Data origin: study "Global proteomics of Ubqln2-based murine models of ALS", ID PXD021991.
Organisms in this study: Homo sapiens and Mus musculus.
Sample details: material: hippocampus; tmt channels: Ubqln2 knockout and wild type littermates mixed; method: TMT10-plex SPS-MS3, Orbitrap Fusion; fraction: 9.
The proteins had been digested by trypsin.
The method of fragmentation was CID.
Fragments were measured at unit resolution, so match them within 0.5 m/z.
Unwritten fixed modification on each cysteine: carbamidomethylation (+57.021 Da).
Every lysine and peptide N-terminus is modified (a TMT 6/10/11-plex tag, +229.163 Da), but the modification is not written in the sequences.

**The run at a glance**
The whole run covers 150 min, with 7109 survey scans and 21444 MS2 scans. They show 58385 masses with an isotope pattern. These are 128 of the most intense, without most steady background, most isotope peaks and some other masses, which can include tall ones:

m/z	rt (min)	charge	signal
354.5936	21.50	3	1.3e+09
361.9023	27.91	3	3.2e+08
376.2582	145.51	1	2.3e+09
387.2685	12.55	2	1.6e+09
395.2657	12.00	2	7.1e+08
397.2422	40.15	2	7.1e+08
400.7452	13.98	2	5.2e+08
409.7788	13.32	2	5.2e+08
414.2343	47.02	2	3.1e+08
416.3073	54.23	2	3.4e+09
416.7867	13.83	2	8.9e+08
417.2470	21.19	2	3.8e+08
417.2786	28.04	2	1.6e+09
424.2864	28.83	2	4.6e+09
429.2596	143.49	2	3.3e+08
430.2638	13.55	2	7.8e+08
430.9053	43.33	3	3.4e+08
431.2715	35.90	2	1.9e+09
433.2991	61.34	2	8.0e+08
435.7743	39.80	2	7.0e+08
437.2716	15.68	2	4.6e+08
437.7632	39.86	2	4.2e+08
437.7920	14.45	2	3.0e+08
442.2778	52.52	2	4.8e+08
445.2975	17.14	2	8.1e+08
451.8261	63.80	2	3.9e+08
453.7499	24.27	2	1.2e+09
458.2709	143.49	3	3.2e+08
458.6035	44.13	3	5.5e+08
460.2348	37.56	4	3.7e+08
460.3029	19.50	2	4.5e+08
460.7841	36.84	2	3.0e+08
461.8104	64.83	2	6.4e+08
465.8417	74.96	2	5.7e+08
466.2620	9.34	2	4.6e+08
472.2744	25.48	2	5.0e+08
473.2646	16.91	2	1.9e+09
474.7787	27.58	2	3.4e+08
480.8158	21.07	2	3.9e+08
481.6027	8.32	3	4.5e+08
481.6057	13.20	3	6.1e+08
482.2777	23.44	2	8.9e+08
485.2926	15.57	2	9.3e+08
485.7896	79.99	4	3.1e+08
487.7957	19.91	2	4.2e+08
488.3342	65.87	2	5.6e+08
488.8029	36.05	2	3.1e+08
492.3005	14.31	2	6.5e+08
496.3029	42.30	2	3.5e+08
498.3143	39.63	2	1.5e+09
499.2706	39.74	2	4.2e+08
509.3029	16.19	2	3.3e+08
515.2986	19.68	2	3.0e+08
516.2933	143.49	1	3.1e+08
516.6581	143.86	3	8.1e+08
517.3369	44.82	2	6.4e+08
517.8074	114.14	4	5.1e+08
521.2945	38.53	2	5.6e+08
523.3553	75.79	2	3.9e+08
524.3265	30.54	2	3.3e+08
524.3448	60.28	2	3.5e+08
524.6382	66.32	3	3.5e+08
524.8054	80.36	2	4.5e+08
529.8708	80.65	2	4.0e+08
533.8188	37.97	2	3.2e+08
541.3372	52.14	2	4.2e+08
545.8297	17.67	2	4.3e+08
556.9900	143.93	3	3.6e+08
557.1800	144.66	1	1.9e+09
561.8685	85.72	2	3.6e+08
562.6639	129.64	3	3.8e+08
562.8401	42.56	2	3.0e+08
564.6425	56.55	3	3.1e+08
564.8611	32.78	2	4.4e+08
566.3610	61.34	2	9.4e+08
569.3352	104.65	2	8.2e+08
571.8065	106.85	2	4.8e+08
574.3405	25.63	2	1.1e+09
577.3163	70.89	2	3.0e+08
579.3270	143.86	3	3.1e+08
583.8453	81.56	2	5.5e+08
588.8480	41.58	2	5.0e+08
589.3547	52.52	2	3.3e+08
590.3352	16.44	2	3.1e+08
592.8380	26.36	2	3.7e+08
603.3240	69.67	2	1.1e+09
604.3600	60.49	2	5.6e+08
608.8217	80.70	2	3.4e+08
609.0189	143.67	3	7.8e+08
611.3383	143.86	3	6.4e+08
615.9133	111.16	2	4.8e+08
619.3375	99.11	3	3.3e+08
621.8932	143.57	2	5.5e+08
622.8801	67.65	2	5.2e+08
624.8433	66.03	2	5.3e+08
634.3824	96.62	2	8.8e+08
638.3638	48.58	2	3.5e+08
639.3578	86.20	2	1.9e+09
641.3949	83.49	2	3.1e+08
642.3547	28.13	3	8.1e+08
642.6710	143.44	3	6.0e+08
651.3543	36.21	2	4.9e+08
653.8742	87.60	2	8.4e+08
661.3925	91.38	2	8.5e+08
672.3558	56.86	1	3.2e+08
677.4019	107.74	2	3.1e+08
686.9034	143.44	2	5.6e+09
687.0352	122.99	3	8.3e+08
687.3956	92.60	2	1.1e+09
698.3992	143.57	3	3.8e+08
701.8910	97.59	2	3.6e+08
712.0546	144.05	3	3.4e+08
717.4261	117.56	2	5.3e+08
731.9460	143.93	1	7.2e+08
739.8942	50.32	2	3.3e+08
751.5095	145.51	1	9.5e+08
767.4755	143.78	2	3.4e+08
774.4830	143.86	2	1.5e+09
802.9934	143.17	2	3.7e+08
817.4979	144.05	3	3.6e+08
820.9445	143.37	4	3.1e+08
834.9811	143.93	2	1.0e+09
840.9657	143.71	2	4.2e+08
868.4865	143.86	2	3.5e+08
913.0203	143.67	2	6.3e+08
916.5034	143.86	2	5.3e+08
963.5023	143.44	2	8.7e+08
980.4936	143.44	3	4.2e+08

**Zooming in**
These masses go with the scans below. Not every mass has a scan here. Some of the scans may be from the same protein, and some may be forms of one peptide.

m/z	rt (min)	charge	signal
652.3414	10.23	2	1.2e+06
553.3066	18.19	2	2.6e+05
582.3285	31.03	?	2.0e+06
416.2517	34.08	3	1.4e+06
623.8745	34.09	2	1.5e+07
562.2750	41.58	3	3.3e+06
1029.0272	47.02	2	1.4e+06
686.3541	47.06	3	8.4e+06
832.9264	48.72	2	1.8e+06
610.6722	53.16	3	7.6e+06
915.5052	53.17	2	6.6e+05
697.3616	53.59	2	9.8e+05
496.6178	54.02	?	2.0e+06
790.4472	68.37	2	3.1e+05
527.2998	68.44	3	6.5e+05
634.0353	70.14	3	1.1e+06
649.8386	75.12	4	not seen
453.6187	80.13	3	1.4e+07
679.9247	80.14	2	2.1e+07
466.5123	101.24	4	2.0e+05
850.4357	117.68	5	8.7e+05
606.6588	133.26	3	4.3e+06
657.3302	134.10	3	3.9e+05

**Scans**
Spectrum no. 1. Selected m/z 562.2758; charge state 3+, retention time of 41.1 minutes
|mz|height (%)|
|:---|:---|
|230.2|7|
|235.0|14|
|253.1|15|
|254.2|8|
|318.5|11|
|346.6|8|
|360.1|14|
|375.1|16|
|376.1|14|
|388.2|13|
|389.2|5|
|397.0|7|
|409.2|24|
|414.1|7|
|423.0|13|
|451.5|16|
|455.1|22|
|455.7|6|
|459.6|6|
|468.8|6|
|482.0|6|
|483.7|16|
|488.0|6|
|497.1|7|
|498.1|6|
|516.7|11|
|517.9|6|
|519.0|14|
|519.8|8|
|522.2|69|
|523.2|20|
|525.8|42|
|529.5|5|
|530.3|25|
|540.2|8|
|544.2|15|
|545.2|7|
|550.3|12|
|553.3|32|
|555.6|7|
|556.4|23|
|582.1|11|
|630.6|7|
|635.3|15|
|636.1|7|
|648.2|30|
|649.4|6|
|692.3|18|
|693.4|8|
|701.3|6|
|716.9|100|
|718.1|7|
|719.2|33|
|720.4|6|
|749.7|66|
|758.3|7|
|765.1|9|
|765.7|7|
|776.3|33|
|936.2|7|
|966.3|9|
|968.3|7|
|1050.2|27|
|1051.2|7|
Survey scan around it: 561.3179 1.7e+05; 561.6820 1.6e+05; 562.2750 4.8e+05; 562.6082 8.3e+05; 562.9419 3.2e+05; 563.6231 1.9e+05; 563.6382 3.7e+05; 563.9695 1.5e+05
Shortlist: {"CEEAGCGGLLRPH": "99%"}
Fragment annotation: 253.1 (y2) | 409.2 (y3) | 522.2 (y4) | 635.3 (y5) | 692.3 (y6) | 375.1 (y7^2) | 455.1 (y8^2) | 966.3 (y9) | 483.7 (y9^2) | 719.2 (b4) | 360.1 (b4^2) | 776.3 (b5) | 936.2 (b6) | 468.8 (b6^2) | 497.1 (b7^2) | 525.8 (b8^2) | 582.1 (b9^2) | 716.9 (b11^2) | 235.0 (y2-H2O) | 701.3 (b4-H2O) | 758.3 (b5-H2O) | 516.7 (b8-H2O^2) | 346.6 (y6^2 or y10^3) | 519.0 (b2 or y10^2) | 648.2 (b3 or y12^2) | 556.4 (precursor-H2O^3) | 523.2 (y4 iso1) | 693.4 (y6 iso1)

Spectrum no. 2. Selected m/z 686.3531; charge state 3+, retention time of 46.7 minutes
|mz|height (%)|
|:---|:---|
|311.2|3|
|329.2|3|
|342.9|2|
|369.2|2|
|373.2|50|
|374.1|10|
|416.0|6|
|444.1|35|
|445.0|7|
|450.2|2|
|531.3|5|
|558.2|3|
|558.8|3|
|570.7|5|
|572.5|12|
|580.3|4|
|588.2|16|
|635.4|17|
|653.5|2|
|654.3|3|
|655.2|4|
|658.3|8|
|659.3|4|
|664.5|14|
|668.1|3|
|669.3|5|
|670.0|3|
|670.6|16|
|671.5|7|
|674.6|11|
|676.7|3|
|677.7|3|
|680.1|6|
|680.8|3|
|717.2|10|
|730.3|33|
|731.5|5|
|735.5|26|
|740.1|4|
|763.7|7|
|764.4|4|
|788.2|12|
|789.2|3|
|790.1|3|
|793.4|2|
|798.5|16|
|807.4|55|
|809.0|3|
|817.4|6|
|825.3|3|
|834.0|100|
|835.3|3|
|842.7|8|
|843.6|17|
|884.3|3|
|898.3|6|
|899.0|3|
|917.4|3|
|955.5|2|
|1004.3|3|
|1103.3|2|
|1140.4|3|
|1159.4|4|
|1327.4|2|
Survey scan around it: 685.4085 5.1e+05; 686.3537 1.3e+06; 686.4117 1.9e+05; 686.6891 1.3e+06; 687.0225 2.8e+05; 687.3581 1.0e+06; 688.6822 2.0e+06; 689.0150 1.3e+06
Shortlist: {"SVGVSAPAGGQEAEGSAPTR": "99%"}
Fragment annotation: 373.2 (y3) | 444.1 (y4) | 531.3 (y5) | 588.2 (y6) | 717.2 (y7) | 788.2 (y8) | 917.4 (y9) | 1159.4 (y12) | 580.3 (y12^2) | 1327.4 (y14) | 664.5 (y14^2) | 730.3 (b6) | 898.3 (b8) | 955.5 (b9) | 1140.4 (b11) | 570.7 (b11^2) | 635.4 (b12^2) | 670.6 (b13^2) | 735.5 (b14^2) | 807.4 (b16^2) | 842.7 (b17^2) | 655.2 (y14-H2O^2) | 798.5 (b16-H2O^2) | 834.0 (b17-H2O^2) | 374.1 (y3 iso1) | 445.0 (y4 iso1) | 731.5 (b6 iso1) | 789.2 (y8 iso1)

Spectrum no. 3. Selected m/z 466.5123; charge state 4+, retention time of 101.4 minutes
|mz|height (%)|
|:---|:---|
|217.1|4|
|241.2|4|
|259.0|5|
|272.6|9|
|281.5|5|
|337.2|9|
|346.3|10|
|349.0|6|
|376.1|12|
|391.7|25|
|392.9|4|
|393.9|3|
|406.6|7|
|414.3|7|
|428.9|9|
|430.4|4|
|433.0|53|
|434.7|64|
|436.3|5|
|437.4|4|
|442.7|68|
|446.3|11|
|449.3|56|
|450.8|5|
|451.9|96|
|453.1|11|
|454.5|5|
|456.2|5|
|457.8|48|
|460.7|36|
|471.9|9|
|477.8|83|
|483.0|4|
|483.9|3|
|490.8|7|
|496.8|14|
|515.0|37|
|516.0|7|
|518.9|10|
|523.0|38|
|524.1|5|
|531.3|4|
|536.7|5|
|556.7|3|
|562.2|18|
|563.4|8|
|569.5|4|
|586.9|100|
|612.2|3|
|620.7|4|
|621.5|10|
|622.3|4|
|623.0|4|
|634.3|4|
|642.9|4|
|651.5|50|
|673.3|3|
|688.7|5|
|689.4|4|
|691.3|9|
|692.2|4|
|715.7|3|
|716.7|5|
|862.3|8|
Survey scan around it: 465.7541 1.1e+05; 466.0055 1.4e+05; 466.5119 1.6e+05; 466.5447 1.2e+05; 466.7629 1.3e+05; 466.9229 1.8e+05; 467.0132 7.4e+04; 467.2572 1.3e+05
Shortlist: {"TREVTDLQEEGK": "95%"}
Fragment annotation: 376.1 (y1) | 433.0 (y2) | 562.2 (y3) | 691.3 (y4) | 346.3 (y4^2) | 523.0 (b7^2) | 586.9 (b8^2) | 651.5 (b9^2) | 673.3 (y4-H2O) | 692.2 (y4 iso1)

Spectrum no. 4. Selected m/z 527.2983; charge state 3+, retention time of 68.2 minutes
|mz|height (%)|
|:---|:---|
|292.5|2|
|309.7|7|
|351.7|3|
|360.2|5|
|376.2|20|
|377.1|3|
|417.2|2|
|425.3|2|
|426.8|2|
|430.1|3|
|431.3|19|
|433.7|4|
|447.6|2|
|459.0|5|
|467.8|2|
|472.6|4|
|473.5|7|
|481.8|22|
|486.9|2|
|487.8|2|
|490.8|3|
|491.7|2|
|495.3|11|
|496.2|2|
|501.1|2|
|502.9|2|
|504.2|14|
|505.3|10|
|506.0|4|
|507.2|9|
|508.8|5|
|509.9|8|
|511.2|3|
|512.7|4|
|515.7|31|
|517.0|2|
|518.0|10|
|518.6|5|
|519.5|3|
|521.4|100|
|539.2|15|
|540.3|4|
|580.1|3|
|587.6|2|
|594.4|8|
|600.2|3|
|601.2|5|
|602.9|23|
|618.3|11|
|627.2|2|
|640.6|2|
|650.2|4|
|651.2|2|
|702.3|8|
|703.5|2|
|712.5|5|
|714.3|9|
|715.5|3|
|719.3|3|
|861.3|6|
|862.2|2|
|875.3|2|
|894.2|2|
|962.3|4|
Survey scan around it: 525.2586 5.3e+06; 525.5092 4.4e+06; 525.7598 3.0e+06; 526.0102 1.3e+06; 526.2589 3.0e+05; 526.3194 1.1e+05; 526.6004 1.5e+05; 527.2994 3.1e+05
Shortlist: {"EAVANFTNQK": "98%"}
Fragment annotation: 376.2 (y1) | 504.2 (y2) | 618.3 (y3) | 719.3 (y4) | 360.2 (y4^2) | 433.7 (y5^2) | 490.8 (y6^2) | 714.3 (b5) | 431.3 (b6^2) | 539.2 (b8^2) | 702.3 (y4-NH3) | 511.2 (b3-H2O) | 481.8 (b7^2 or y6-H2O^2) | 521.4 (precursor-H2O^3) | 377.1 (y1 iso1) | 715.5 (b5 iso1)

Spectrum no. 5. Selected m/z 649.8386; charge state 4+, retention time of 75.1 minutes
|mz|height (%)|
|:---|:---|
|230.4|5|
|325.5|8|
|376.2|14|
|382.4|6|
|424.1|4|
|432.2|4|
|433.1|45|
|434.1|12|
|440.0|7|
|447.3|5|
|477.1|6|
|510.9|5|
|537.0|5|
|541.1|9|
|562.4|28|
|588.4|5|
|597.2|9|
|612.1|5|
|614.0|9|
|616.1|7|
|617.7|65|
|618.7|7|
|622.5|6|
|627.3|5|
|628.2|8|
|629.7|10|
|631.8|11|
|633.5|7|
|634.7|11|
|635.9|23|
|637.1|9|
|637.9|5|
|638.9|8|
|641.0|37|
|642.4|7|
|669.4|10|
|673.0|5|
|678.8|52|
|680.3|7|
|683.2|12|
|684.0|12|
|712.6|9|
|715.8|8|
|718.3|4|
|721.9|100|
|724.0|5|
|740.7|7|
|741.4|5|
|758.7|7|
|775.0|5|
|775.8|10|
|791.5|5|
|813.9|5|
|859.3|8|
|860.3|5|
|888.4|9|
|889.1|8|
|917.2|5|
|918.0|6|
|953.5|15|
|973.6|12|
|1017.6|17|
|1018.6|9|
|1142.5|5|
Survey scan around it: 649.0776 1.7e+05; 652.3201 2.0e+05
Shortlist: {"GHLLLDSDERPSPEEEEGK as its M+1 isotope": "99%"}
Fragment annotation: 376.2 (y1) | 433.1 (y2) | 562.4 (y3) | 859.3 (y13^2) | 973.6 (y15^2) | 424.1 (b2) | 382.4 (b5^2) | 541.1 (b8^2) | 683.2 (b10^2) | 775.8 (b12^2) | 888.4 (b14^2) | 635.9 (b15^3) | 1017.6 (b16^2) | 678.8 (b16^3) | 721.9 (b17^3) | 434.1 (y2 iso1)

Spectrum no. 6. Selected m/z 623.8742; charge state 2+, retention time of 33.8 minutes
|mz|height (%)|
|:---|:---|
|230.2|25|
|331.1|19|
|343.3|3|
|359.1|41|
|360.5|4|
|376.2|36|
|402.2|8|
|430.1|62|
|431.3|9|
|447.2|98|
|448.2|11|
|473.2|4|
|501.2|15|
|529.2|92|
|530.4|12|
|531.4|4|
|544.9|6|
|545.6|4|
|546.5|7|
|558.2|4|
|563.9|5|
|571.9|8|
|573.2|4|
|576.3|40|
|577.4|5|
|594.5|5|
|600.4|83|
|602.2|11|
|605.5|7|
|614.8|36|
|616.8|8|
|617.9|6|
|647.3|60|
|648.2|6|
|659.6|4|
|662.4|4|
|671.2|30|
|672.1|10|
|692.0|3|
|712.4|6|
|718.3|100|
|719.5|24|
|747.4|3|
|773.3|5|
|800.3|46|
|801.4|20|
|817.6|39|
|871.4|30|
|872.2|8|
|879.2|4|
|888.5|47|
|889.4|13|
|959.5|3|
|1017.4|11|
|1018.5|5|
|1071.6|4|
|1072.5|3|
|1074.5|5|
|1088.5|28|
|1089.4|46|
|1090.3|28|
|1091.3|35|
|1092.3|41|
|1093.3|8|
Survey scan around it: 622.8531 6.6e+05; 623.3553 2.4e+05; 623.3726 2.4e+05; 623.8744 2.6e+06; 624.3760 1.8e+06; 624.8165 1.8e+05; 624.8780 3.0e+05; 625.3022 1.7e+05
Shortlist: {"EAVAAEAK": "99%"}
Fragment annotation: 376.2 (y1) | 447.2 (y2) | 576.3 (y3) | 647.3 (y4) | 718.3 (y5) | 817.6 (y6) | 888.5 (y7) | 359.1 (b1) | 430.1 (b2) | 529.2 (b3) | 600.4 (b4) | 671.2 (b5) | 800.3 (b6) | 871.4 (b7) | 558.2 (y3-H2O) | 331.1 (a1) | 402.2 (a2) | 501.2 (a3) | 614.8 (precursor-H2O^2) | 431.3 (b2 iso1) | 448.2 (y2 iso1) | 530.4 (b3 iso1) | 577.4 (y3 iso1) | 648.2 (y4 iso1) | 672.1 (b5 iso1) | 719.5 (y5 iso1) | 801.4 (b6 iso1) | 872.2 (b7 iso1) | 889.4 (y7 iso1)

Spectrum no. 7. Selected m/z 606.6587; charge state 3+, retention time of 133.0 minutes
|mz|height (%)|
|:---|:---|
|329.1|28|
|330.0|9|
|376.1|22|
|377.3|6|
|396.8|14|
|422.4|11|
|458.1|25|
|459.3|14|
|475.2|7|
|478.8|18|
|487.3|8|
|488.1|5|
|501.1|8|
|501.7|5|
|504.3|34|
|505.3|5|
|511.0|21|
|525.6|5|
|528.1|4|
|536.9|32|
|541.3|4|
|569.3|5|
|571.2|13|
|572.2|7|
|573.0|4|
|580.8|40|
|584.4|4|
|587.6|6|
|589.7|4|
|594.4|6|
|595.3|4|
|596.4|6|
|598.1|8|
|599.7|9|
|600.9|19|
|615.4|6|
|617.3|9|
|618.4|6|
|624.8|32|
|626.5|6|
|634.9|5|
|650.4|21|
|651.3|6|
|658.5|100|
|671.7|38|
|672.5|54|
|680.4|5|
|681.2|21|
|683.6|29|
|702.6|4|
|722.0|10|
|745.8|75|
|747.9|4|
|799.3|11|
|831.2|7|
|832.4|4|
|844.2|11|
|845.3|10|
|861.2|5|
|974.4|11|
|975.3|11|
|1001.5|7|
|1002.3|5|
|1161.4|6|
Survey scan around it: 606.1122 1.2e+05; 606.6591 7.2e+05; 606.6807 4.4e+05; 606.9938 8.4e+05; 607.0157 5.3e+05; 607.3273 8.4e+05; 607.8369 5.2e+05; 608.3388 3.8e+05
Shortlist: {"INTESSLWSLEPGR": "99%"}
Fragment annotation: 329.1 (y3) | 458.1 (y4) | 571.2 (y5) | 681.2 (y12^2) | 974.4 (b7) | 580.8 (b8^2) | 624.8 (b9^2) | 745.8 (b11^2) | 478.8 (b7-H2O^2) | 671.7 (b10-H2O^2) | 600.9 (precursor-H2O^3) | 572.2 (y5 iso1)

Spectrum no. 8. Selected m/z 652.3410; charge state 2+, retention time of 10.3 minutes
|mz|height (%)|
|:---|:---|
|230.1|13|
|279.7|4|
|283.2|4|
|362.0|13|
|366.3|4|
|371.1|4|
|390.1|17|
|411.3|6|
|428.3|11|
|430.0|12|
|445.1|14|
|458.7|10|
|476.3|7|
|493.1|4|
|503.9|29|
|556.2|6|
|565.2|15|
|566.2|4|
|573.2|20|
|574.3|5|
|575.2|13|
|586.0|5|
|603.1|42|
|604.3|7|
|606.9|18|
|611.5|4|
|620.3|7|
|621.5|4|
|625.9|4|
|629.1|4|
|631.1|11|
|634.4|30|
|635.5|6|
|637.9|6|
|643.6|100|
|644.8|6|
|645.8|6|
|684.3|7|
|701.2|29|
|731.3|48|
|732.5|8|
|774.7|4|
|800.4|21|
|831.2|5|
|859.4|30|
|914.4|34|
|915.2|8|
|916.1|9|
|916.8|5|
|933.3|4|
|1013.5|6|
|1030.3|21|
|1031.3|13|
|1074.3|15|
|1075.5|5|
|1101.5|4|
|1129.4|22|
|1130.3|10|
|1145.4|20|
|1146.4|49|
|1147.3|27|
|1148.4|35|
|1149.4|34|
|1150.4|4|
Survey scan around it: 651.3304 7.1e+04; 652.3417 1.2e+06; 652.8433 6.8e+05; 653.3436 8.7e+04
Shortlist: {"CNVQQGNVR": "99%"}
Fragment annotation: 445.1 (y4) | 573.2 (y5) | 701.2 (y6) | 800.4 (y7) | 914.4 (y8) | 390.1 (b1) | 603.1 (b3) | 731.3 (b4) | 859.4 (b5) | 1030.3 (b7) | 1129.4 (b8) | 371.1 (y3-NH3) | 556.2 (y5-NH3) | 684.3 (y6-NH3) | 1013.5 (b7-NH3) | 362.0 (a1) | 476.3 (a2) | 575.2 (a3) | 1101.5 (a8) | 643.6 (precursor-H2O^2) | 574.3 (y5 iso1) | 732.5 (b4 iso1) | 915.2 (y8 iso1) | 1031.3 (b7 iso1) | 1130.3 (b8 iso1)

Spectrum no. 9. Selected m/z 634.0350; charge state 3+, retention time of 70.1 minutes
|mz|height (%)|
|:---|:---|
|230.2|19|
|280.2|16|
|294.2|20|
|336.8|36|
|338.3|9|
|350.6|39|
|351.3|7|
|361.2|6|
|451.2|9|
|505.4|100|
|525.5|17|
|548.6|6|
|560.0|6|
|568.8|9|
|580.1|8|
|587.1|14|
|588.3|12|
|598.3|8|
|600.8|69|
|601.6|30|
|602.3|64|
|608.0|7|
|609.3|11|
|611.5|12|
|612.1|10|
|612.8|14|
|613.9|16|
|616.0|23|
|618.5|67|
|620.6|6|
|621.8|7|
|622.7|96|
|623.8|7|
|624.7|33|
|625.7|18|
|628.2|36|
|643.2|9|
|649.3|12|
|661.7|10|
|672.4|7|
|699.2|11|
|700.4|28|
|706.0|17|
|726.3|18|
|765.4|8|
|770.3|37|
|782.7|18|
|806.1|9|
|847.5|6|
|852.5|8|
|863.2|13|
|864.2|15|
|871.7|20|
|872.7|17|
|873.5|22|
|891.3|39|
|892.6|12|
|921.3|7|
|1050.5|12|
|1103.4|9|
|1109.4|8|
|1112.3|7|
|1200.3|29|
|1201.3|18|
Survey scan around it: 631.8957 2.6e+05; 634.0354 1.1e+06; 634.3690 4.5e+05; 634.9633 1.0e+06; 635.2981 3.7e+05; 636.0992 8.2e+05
Shortlist: {"KIPPN[Deamidated]SSNLEVSR": "98%"}
Fragment annotation: 361.2 (y3) | 891.3 (y8) | 1103.4 (y10) | 1200.3 (y11) | 600.8 (y11^2) | 587.1 (b1) | 294.2 (b1^2) | 700.4 (b2) | 350.6 (b2^2) | 505.4 (b5^2) | 548.6 (b6^2) | 649.3 (b8^2) | 706.0 (b9^2) | 770.3 (b10^2) | 672.4 (a2) | 628.2 (precursor-H2O^3) | 1201.3 (y11 iso1)

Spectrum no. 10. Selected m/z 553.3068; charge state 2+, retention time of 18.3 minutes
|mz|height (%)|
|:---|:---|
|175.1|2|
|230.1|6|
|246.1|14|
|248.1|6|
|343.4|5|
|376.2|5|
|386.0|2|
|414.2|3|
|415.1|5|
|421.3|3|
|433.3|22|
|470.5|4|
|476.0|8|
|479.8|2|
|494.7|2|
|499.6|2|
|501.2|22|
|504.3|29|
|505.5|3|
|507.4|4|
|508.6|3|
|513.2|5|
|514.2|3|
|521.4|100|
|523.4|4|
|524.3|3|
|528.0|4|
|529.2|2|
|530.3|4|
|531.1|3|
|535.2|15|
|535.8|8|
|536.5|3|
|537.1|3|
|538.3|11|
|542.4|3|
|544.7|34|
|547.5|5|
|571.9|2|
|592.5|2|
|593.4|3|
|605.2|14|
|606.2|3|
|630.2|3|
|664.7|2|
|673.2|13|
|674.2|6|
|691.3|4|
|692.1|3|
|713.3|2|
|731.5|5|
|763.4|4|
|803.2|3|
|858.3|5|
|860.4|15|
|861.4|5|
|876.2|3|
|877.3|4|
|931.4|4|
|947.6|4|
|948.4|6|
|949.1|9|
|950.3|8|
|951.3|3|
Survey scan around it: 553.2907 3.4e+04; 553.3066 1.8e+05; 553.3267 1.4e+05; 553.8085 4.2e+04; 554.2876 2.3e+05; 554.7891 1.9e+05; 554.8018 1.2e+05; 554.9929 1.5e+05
Shortlist: {"LASETEAR": "99%"}
Fragment annotation: 175.1 (y1) | 246.1 (y2) | 605.2 (y5) | 763.4 (y7) | 414.2 (b2) | 501.2 (b3) | 630.2 (b4) | 860.4 (b6) | 931.4 (b7) | 713.3 (b5-H2O) | 544.7 (precursor-H2O^2) | 606.2 (y5 iso1) | 861.4 (b6 iso1)

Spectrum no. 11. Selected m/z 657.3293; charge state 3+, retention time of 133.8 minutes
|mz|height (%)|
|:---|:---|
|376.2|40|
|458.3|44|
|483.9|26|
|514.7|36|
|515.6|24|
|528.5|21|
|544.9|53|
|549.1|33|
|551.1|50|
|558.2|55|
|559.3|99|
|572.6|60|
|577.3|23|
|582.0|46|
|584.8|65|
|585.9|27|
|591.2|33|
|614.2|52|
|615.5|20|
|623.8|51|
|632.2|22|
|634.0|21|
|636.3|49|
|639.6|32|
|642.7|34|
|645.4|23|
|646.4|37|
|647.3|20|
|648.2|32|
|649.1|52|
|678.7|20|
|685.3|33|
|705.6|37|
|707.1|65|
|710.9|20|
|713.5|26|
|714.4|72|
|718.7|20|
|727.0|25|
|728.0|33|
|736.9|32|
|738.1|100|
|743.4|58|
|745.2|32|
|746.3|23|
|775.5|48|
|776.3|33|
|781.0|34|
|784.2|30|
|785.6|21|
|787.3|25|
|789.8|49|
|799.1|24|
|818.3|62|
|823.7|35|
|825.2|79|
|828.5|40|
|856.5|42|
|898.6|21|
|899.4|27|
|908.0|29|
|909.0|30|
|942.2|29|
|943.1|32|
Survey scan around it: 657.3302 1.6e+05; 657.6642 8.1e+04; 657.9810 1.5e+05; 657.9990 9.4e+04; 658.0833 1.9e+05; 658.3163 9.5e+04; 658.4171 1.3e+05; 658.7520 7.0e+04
Shortlist: {"DLSLQEISAEDM[Oxidation]AFR": "90%"}
Fragment annotation: 784.2 (y6) | 942.2 (y8) | 528.5 (y9^2) | 713.5 (y12^2) | 458.3 (b2) | 514.7 (b7^2) | 558.2 (b8^2) | 825.2 (b13^2) | 898.6 (b14^2)

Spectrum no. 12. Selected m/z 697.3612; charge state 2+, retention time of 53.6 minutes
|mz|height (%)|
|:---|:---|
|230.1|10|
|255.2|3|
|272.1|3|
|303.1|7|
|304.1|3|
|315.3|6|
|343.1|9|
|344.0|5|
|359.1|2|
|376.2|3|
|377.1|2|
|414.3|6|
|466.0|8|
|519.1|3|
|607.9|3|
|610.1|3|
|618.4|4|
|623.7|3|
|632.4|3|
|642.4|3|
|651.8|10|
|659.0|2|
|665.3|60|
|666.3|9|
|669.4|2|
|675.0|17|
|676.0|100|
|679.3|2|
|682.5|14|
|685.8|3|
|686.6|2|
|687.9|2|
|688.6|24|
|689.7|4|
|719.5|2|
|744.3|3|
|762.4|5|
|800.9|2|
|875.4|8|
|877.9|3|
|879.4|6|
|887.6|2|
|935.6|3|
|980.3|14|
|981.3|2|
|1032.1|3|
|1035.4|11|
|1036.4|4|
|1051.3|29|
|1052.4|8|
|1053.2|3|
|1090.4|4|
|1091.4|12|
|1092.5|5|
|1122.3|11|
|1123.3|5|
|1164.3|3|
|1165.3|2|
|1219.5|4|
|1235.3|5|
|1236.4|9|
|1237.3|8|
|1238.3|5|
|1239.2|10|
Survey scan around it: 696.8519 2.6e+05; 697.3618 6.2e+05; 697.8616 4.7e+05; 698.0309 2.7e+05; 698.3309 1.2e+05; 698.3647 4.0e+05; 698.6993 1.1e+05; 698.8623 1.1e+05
Shortlist: {"IATCSLCSPR": "99%"}
Fragment annotation: 272.1 (y2) | 359.1 (y3) | 519.1 (y4) | 879.4 (y7) | 980.3 (y8) | 1051.3 (y9) | 343.1 (b1) | 414.3 (b2) | 675.0 (b4) | 762.4 (b5) | 875.4 (b6) | 1035.4 (b7) | 1122.3 (b8) | 1219.5 (b9) | 744.3 (b5-H2O) | 688.6 (precursor-H2O^2) | 981.3 (y8 iso1) | 1036.4 (b7 iso1) | 1052.4 (y9 iso1) | 1123.3 (b8 iso1)

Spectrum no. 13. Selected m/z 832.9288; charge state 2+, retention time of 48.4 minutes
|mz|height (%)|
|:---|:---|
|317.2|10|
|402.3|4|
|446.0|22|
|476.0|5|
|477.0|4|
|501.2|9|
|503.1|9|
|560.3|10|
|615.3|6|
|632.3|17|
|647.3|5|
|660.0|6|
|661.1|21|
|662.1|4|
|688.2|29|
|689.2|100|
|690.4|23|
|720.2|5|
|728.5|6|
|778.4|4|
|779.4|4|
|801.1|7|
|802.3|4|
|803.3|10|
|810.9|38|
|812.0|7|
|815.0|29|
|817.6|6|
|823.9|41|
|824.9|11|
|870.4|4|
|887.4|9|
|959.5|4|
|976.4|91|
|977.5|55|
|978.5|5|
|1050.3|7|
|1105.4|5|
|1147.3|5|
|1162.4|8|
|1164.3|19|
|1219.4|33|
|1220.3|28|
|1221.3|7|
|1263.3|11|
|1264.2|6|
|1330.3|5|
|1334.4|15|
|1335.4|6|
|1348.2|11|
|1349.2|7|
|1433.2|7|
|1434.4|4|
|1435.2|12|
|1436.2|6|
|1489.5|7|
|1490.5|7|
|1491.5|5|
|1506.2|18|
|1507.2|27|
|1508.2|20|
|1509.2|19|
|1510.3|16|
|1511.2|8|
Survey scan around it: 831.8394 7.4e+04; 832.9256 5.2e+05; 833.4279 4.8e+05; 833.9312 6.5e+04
Shortlist: {"SQ[Deamidated]GGEPTYNVAVGR": "98%"}
Fragment annotation: 501.2 (y5) | 615.3 (y6) | 778.4 (y7) | 976.4 (y9) | 1105.4 (y10) | 1162.4 (y11) | 1219.4 (y12) | 446.0 (b2) | 503.1 (b3) | 689.2 (b5) | 887.4 (b7) | 1050.3 (b8) | 1164.3 (b9) | 1334.4 (b11) | 1490.5 (b13) | 870.4 (b7-NH3) | 1147.3 (b9-NH3) | 661.1 (a5) | 823.9 (precursor-H2O^2) | 690.4 (b5 iso1) | 977.5 (y9 iso1) | 1220.3 (y12 iso1) | 1335.4 (b11 iso1) | 1491.5 (b13 iso1)

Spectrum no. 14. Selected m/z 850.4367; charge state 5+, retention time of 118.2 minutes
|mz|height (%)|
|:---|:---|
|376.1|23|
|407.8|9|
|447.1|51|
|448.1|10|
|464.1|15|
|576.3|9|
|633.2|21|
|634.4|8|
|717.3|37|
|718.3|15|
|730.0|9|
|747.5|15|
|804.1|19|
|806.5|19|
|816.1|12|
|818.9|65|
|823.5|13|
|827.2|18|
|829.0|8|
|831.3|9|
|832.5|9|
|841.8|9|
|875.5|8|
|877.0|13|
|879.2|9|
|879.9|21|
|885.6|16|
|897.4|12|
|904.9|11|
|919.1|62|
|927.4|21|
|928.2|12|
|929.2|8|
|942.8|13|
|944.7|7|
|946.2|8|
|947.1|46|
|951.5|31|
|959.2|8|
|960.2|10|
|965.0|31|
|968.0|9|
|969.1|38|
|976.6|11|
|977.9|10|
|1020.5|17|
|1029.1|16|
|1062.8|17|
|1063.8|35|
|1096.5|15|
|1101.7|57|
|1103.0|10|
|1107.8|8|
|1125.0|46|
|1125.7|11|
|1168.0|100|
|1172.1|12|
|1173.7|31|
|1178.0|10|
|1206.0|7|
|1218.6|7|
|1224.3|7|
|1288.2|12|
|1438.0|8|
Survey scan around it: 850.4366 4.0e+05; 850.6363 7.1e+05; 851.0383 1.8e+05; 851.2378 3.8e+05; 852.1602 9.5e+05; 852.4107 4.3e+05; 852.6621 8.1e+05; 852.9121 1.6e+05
Shortlist: {"DASTIPIPETKPEDVKDECNMENAENGEAK": "99%"}
Fragment annotation: 376.1 (y1) | 447.1 (y2) | 576.3 (y3) | 633.2 (y4) | 747.5 (y5) | 947.1 (y7) | 879.9 (y19^3) | 1178.0 (y25^3) | 717.3 (b5) | 927.4 (b7) | 806.5 (b11^2) | 1125.0 (b24^3) | 1168.0 (b25^3) | 448.1 (y2 iso1) | 634.4 (y4 iso1) | 718.3 (b5 iso1) | 928.2 (b7 iso1)

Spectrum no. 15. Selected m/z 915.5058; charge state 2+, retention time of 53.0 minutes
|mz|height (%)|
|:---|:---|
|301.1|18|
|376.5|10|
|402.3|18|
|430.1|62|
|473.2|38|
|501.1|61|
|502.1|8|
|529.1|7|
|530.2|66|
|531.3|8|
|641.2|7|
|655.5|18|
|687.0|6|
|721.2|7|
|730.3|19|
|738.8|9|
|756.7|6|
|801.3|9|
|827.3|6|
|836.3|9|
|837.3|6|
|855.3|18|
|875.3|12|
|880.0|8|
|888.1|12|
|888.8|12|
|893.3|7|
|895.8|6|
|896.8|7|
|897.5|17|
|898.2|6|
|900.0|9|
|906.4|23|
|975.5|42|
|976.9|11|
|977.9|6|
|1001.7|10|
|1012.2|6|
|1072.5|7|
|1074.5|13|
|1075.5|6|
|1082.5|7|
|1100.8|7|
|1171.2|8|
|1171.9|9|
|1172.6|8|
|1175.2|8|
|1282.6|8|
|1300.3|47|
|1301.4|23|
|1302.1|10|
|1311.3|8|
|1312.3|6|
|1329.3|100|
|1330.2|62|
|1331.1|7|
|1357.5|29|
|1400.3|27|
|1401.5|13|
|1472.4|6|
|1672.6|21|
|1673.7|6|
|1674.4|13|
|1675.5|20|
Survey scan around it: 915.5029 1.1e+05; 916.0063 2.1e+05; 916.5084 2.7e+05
Shortlist: {"AEAPGTVSSAAEGPK": "99%"}
Fragment annotation: 530.2 (y3) | 730.3 (y5) | 801.3 (y6) | 888.1 (y7) | 975.5 (y8) | 1074.5 (y9) | 1329.3 (y12) | 301.1 (b1) | 430.1 (b2) | 501.1 (b3) | 855.3 (b7) | 1171.2 (b11) | 1300.3 (b12) | 1357.5 (b13) | 641.2 (y4-H2O) | 1082.5 (b10-H2O) | 1282.6 (b12-H2O) | 402.3 (a2) | 827.3 (a7) | 1072.5 (a10) | 473.2 (y2 or a3) | 906.4 (precursor-H2O^2) | 502.1 (b3 iso1) | 531.3 (y3 iso1) | 1075.5 (y9 iso1) | 1301.4 (b12 iso1) | 1330.2 (y12 iso1)

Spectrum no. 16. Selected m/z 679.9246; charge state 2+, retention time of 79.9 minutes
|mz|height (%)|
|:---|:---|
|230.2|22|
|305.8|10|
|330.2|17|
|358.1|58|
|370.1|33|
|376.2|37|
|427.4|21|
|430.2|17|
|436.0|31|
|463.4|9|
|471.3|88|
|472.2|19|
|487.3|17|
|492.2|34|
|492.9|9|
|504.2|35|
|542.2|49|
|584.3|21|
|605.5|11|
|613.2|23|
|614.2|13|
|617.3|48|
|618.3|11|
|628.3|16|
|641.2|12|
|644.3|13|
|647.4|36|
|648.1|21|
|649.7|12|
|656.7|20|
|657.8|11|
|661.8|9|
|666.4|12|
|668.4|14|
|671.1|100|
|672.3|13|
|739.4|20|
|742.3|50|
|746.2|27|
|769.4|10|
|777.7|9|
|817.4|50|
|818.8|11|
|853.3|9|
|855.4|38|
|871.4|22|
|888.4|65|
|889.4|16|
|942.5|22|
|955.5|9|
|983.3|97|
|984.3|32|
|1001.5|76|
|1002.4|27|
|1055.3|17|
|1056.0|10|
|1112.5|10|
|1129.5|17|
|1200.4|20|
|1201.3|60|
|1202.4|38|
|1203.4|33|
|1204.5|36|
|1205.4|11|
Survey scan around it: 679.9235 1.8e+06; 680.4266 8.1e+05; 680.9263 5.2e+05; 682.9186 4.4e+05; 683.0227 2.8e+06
Shortlist: {"QLAAELQK": "99%"}
Fragment annotation: 376.2 (y1) | 504.2 (y2) | 617.3 (y3) | 746.2 (y4) | 817.4 (y5) | 888.4 (y6) | 1001.5 (y7) | 358.1 (b1) | 471.3 (b2) | 542.2 (b3) | 613.2 (b4) | 742.3 (b5) | 855.4 (b6) | 487.3 (y2-NH3) | 871.4 (y6-NH3) | 330.2 (a1) | 955.5 (a7) | 671.1 (precursor-H2O^2) | 472.2 (b2 iso1) | 618.3 (y3 iso1) | 889.4 (y6 iso1) | 1002.4 (y7 iso1)

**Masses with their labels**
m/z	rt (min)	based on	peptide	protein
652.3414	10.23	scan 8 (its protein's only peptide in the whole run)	CNVQQGNVR	Kcnj9 (rests on one peptide)
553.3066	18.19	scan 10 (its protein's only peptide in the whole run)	LASETEAR	Abcc5 (rests on one peptide)
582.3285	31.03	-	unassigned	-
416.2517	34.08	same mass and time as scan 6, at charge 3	EAVAAEAK	Hmgn5
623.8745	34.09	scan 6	EAVAAEAK	Hmgn5
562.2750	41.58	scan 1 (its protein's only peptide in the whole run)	CEEAGCGGLLRPH	Sirt5 (rests on one peptide)
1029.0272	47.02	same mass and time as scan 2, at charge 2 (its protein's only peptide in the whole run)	SVGVSAPAGGQEAEGSAPTR	Matk (rests on one peptide)
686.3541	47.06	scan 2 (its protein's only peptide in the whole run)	SVGVSAPAGGQEAEGSAPTR	Matk (rests on one peptide)
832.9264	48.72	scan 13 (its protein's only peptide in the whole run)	SQ[Deamidated]GGEPTYNVAVGR	Pfn2 (rests on one peptide)
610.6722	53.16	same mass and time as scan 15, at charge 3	AEAPGTVSSAAEGPK	Nudcd3
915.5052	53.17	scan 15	AEAPGTVSSAAEGPK	Nudcd3
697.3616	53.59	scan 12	IATCSLCSPR	Mib1
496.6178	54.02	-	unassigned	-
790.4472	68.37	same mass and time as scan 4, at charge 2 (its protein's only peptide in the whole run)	EAVANFTNQK	Bmp2k (rests on one peptide)
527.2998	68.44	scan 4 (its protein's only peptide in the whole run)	EAVANFTNQK	Bmp2k (rests on one peptide)
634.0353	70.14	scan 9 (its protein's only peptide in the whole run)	KIPPN[Deamidated]SSNLEVSR	Ermn (rests on one peptide)
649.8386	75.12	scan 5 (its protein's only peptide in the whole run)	GHLLLDSDERPSPEEEEGK as its M+1 isotope	Abcc5 (rests on one peptide)
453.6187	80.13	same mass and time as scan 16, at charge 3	QLAAELQK	Pclo
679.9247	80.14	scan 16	QLAAELQK	Pclo
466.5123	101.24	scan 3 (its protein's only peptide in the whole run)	TREVTDLQEEGK	Parvb (rests on one peptide)
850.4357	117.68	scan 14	DASTIPIPETKPEDVKDECNMENAENGEAK	Hmgn5
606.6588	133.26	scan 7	INTESSLWSLEPGR	Nudcd3
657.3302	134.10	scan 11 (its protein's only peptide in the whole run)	DLSLQEISAEDM[Oxidation]AFR	Ermn (rests on one peptide)

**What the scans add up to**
- Scans 5 and 10: 2 peptides of ATP-binding cassette sub-family C member 5 (Abcc5, Q9R1X5). These scans cover residues 547-565 and 1148-1155 of its 1436 residues.
- Scans 6 and 14: 2 peptides of High mobility group nucleosome-binding domain-containing protein 5 (Hmgn5, Q9JL35). These scans cover residues 54-83 and 114-121 of its 406 residues.
- Scans 7 and 15: 2 peptides of NudC domain-containing protein 3 (Nudcd3, Q8R1N4). These scans cover residues 151-165 and 248-261 of its 363 residues.
- Scans 9 and 11: 2 peptides of Ermin (Ermn, Q5EBJ4). These scans cover residues 96-110 and 117-129 of its 281 residues.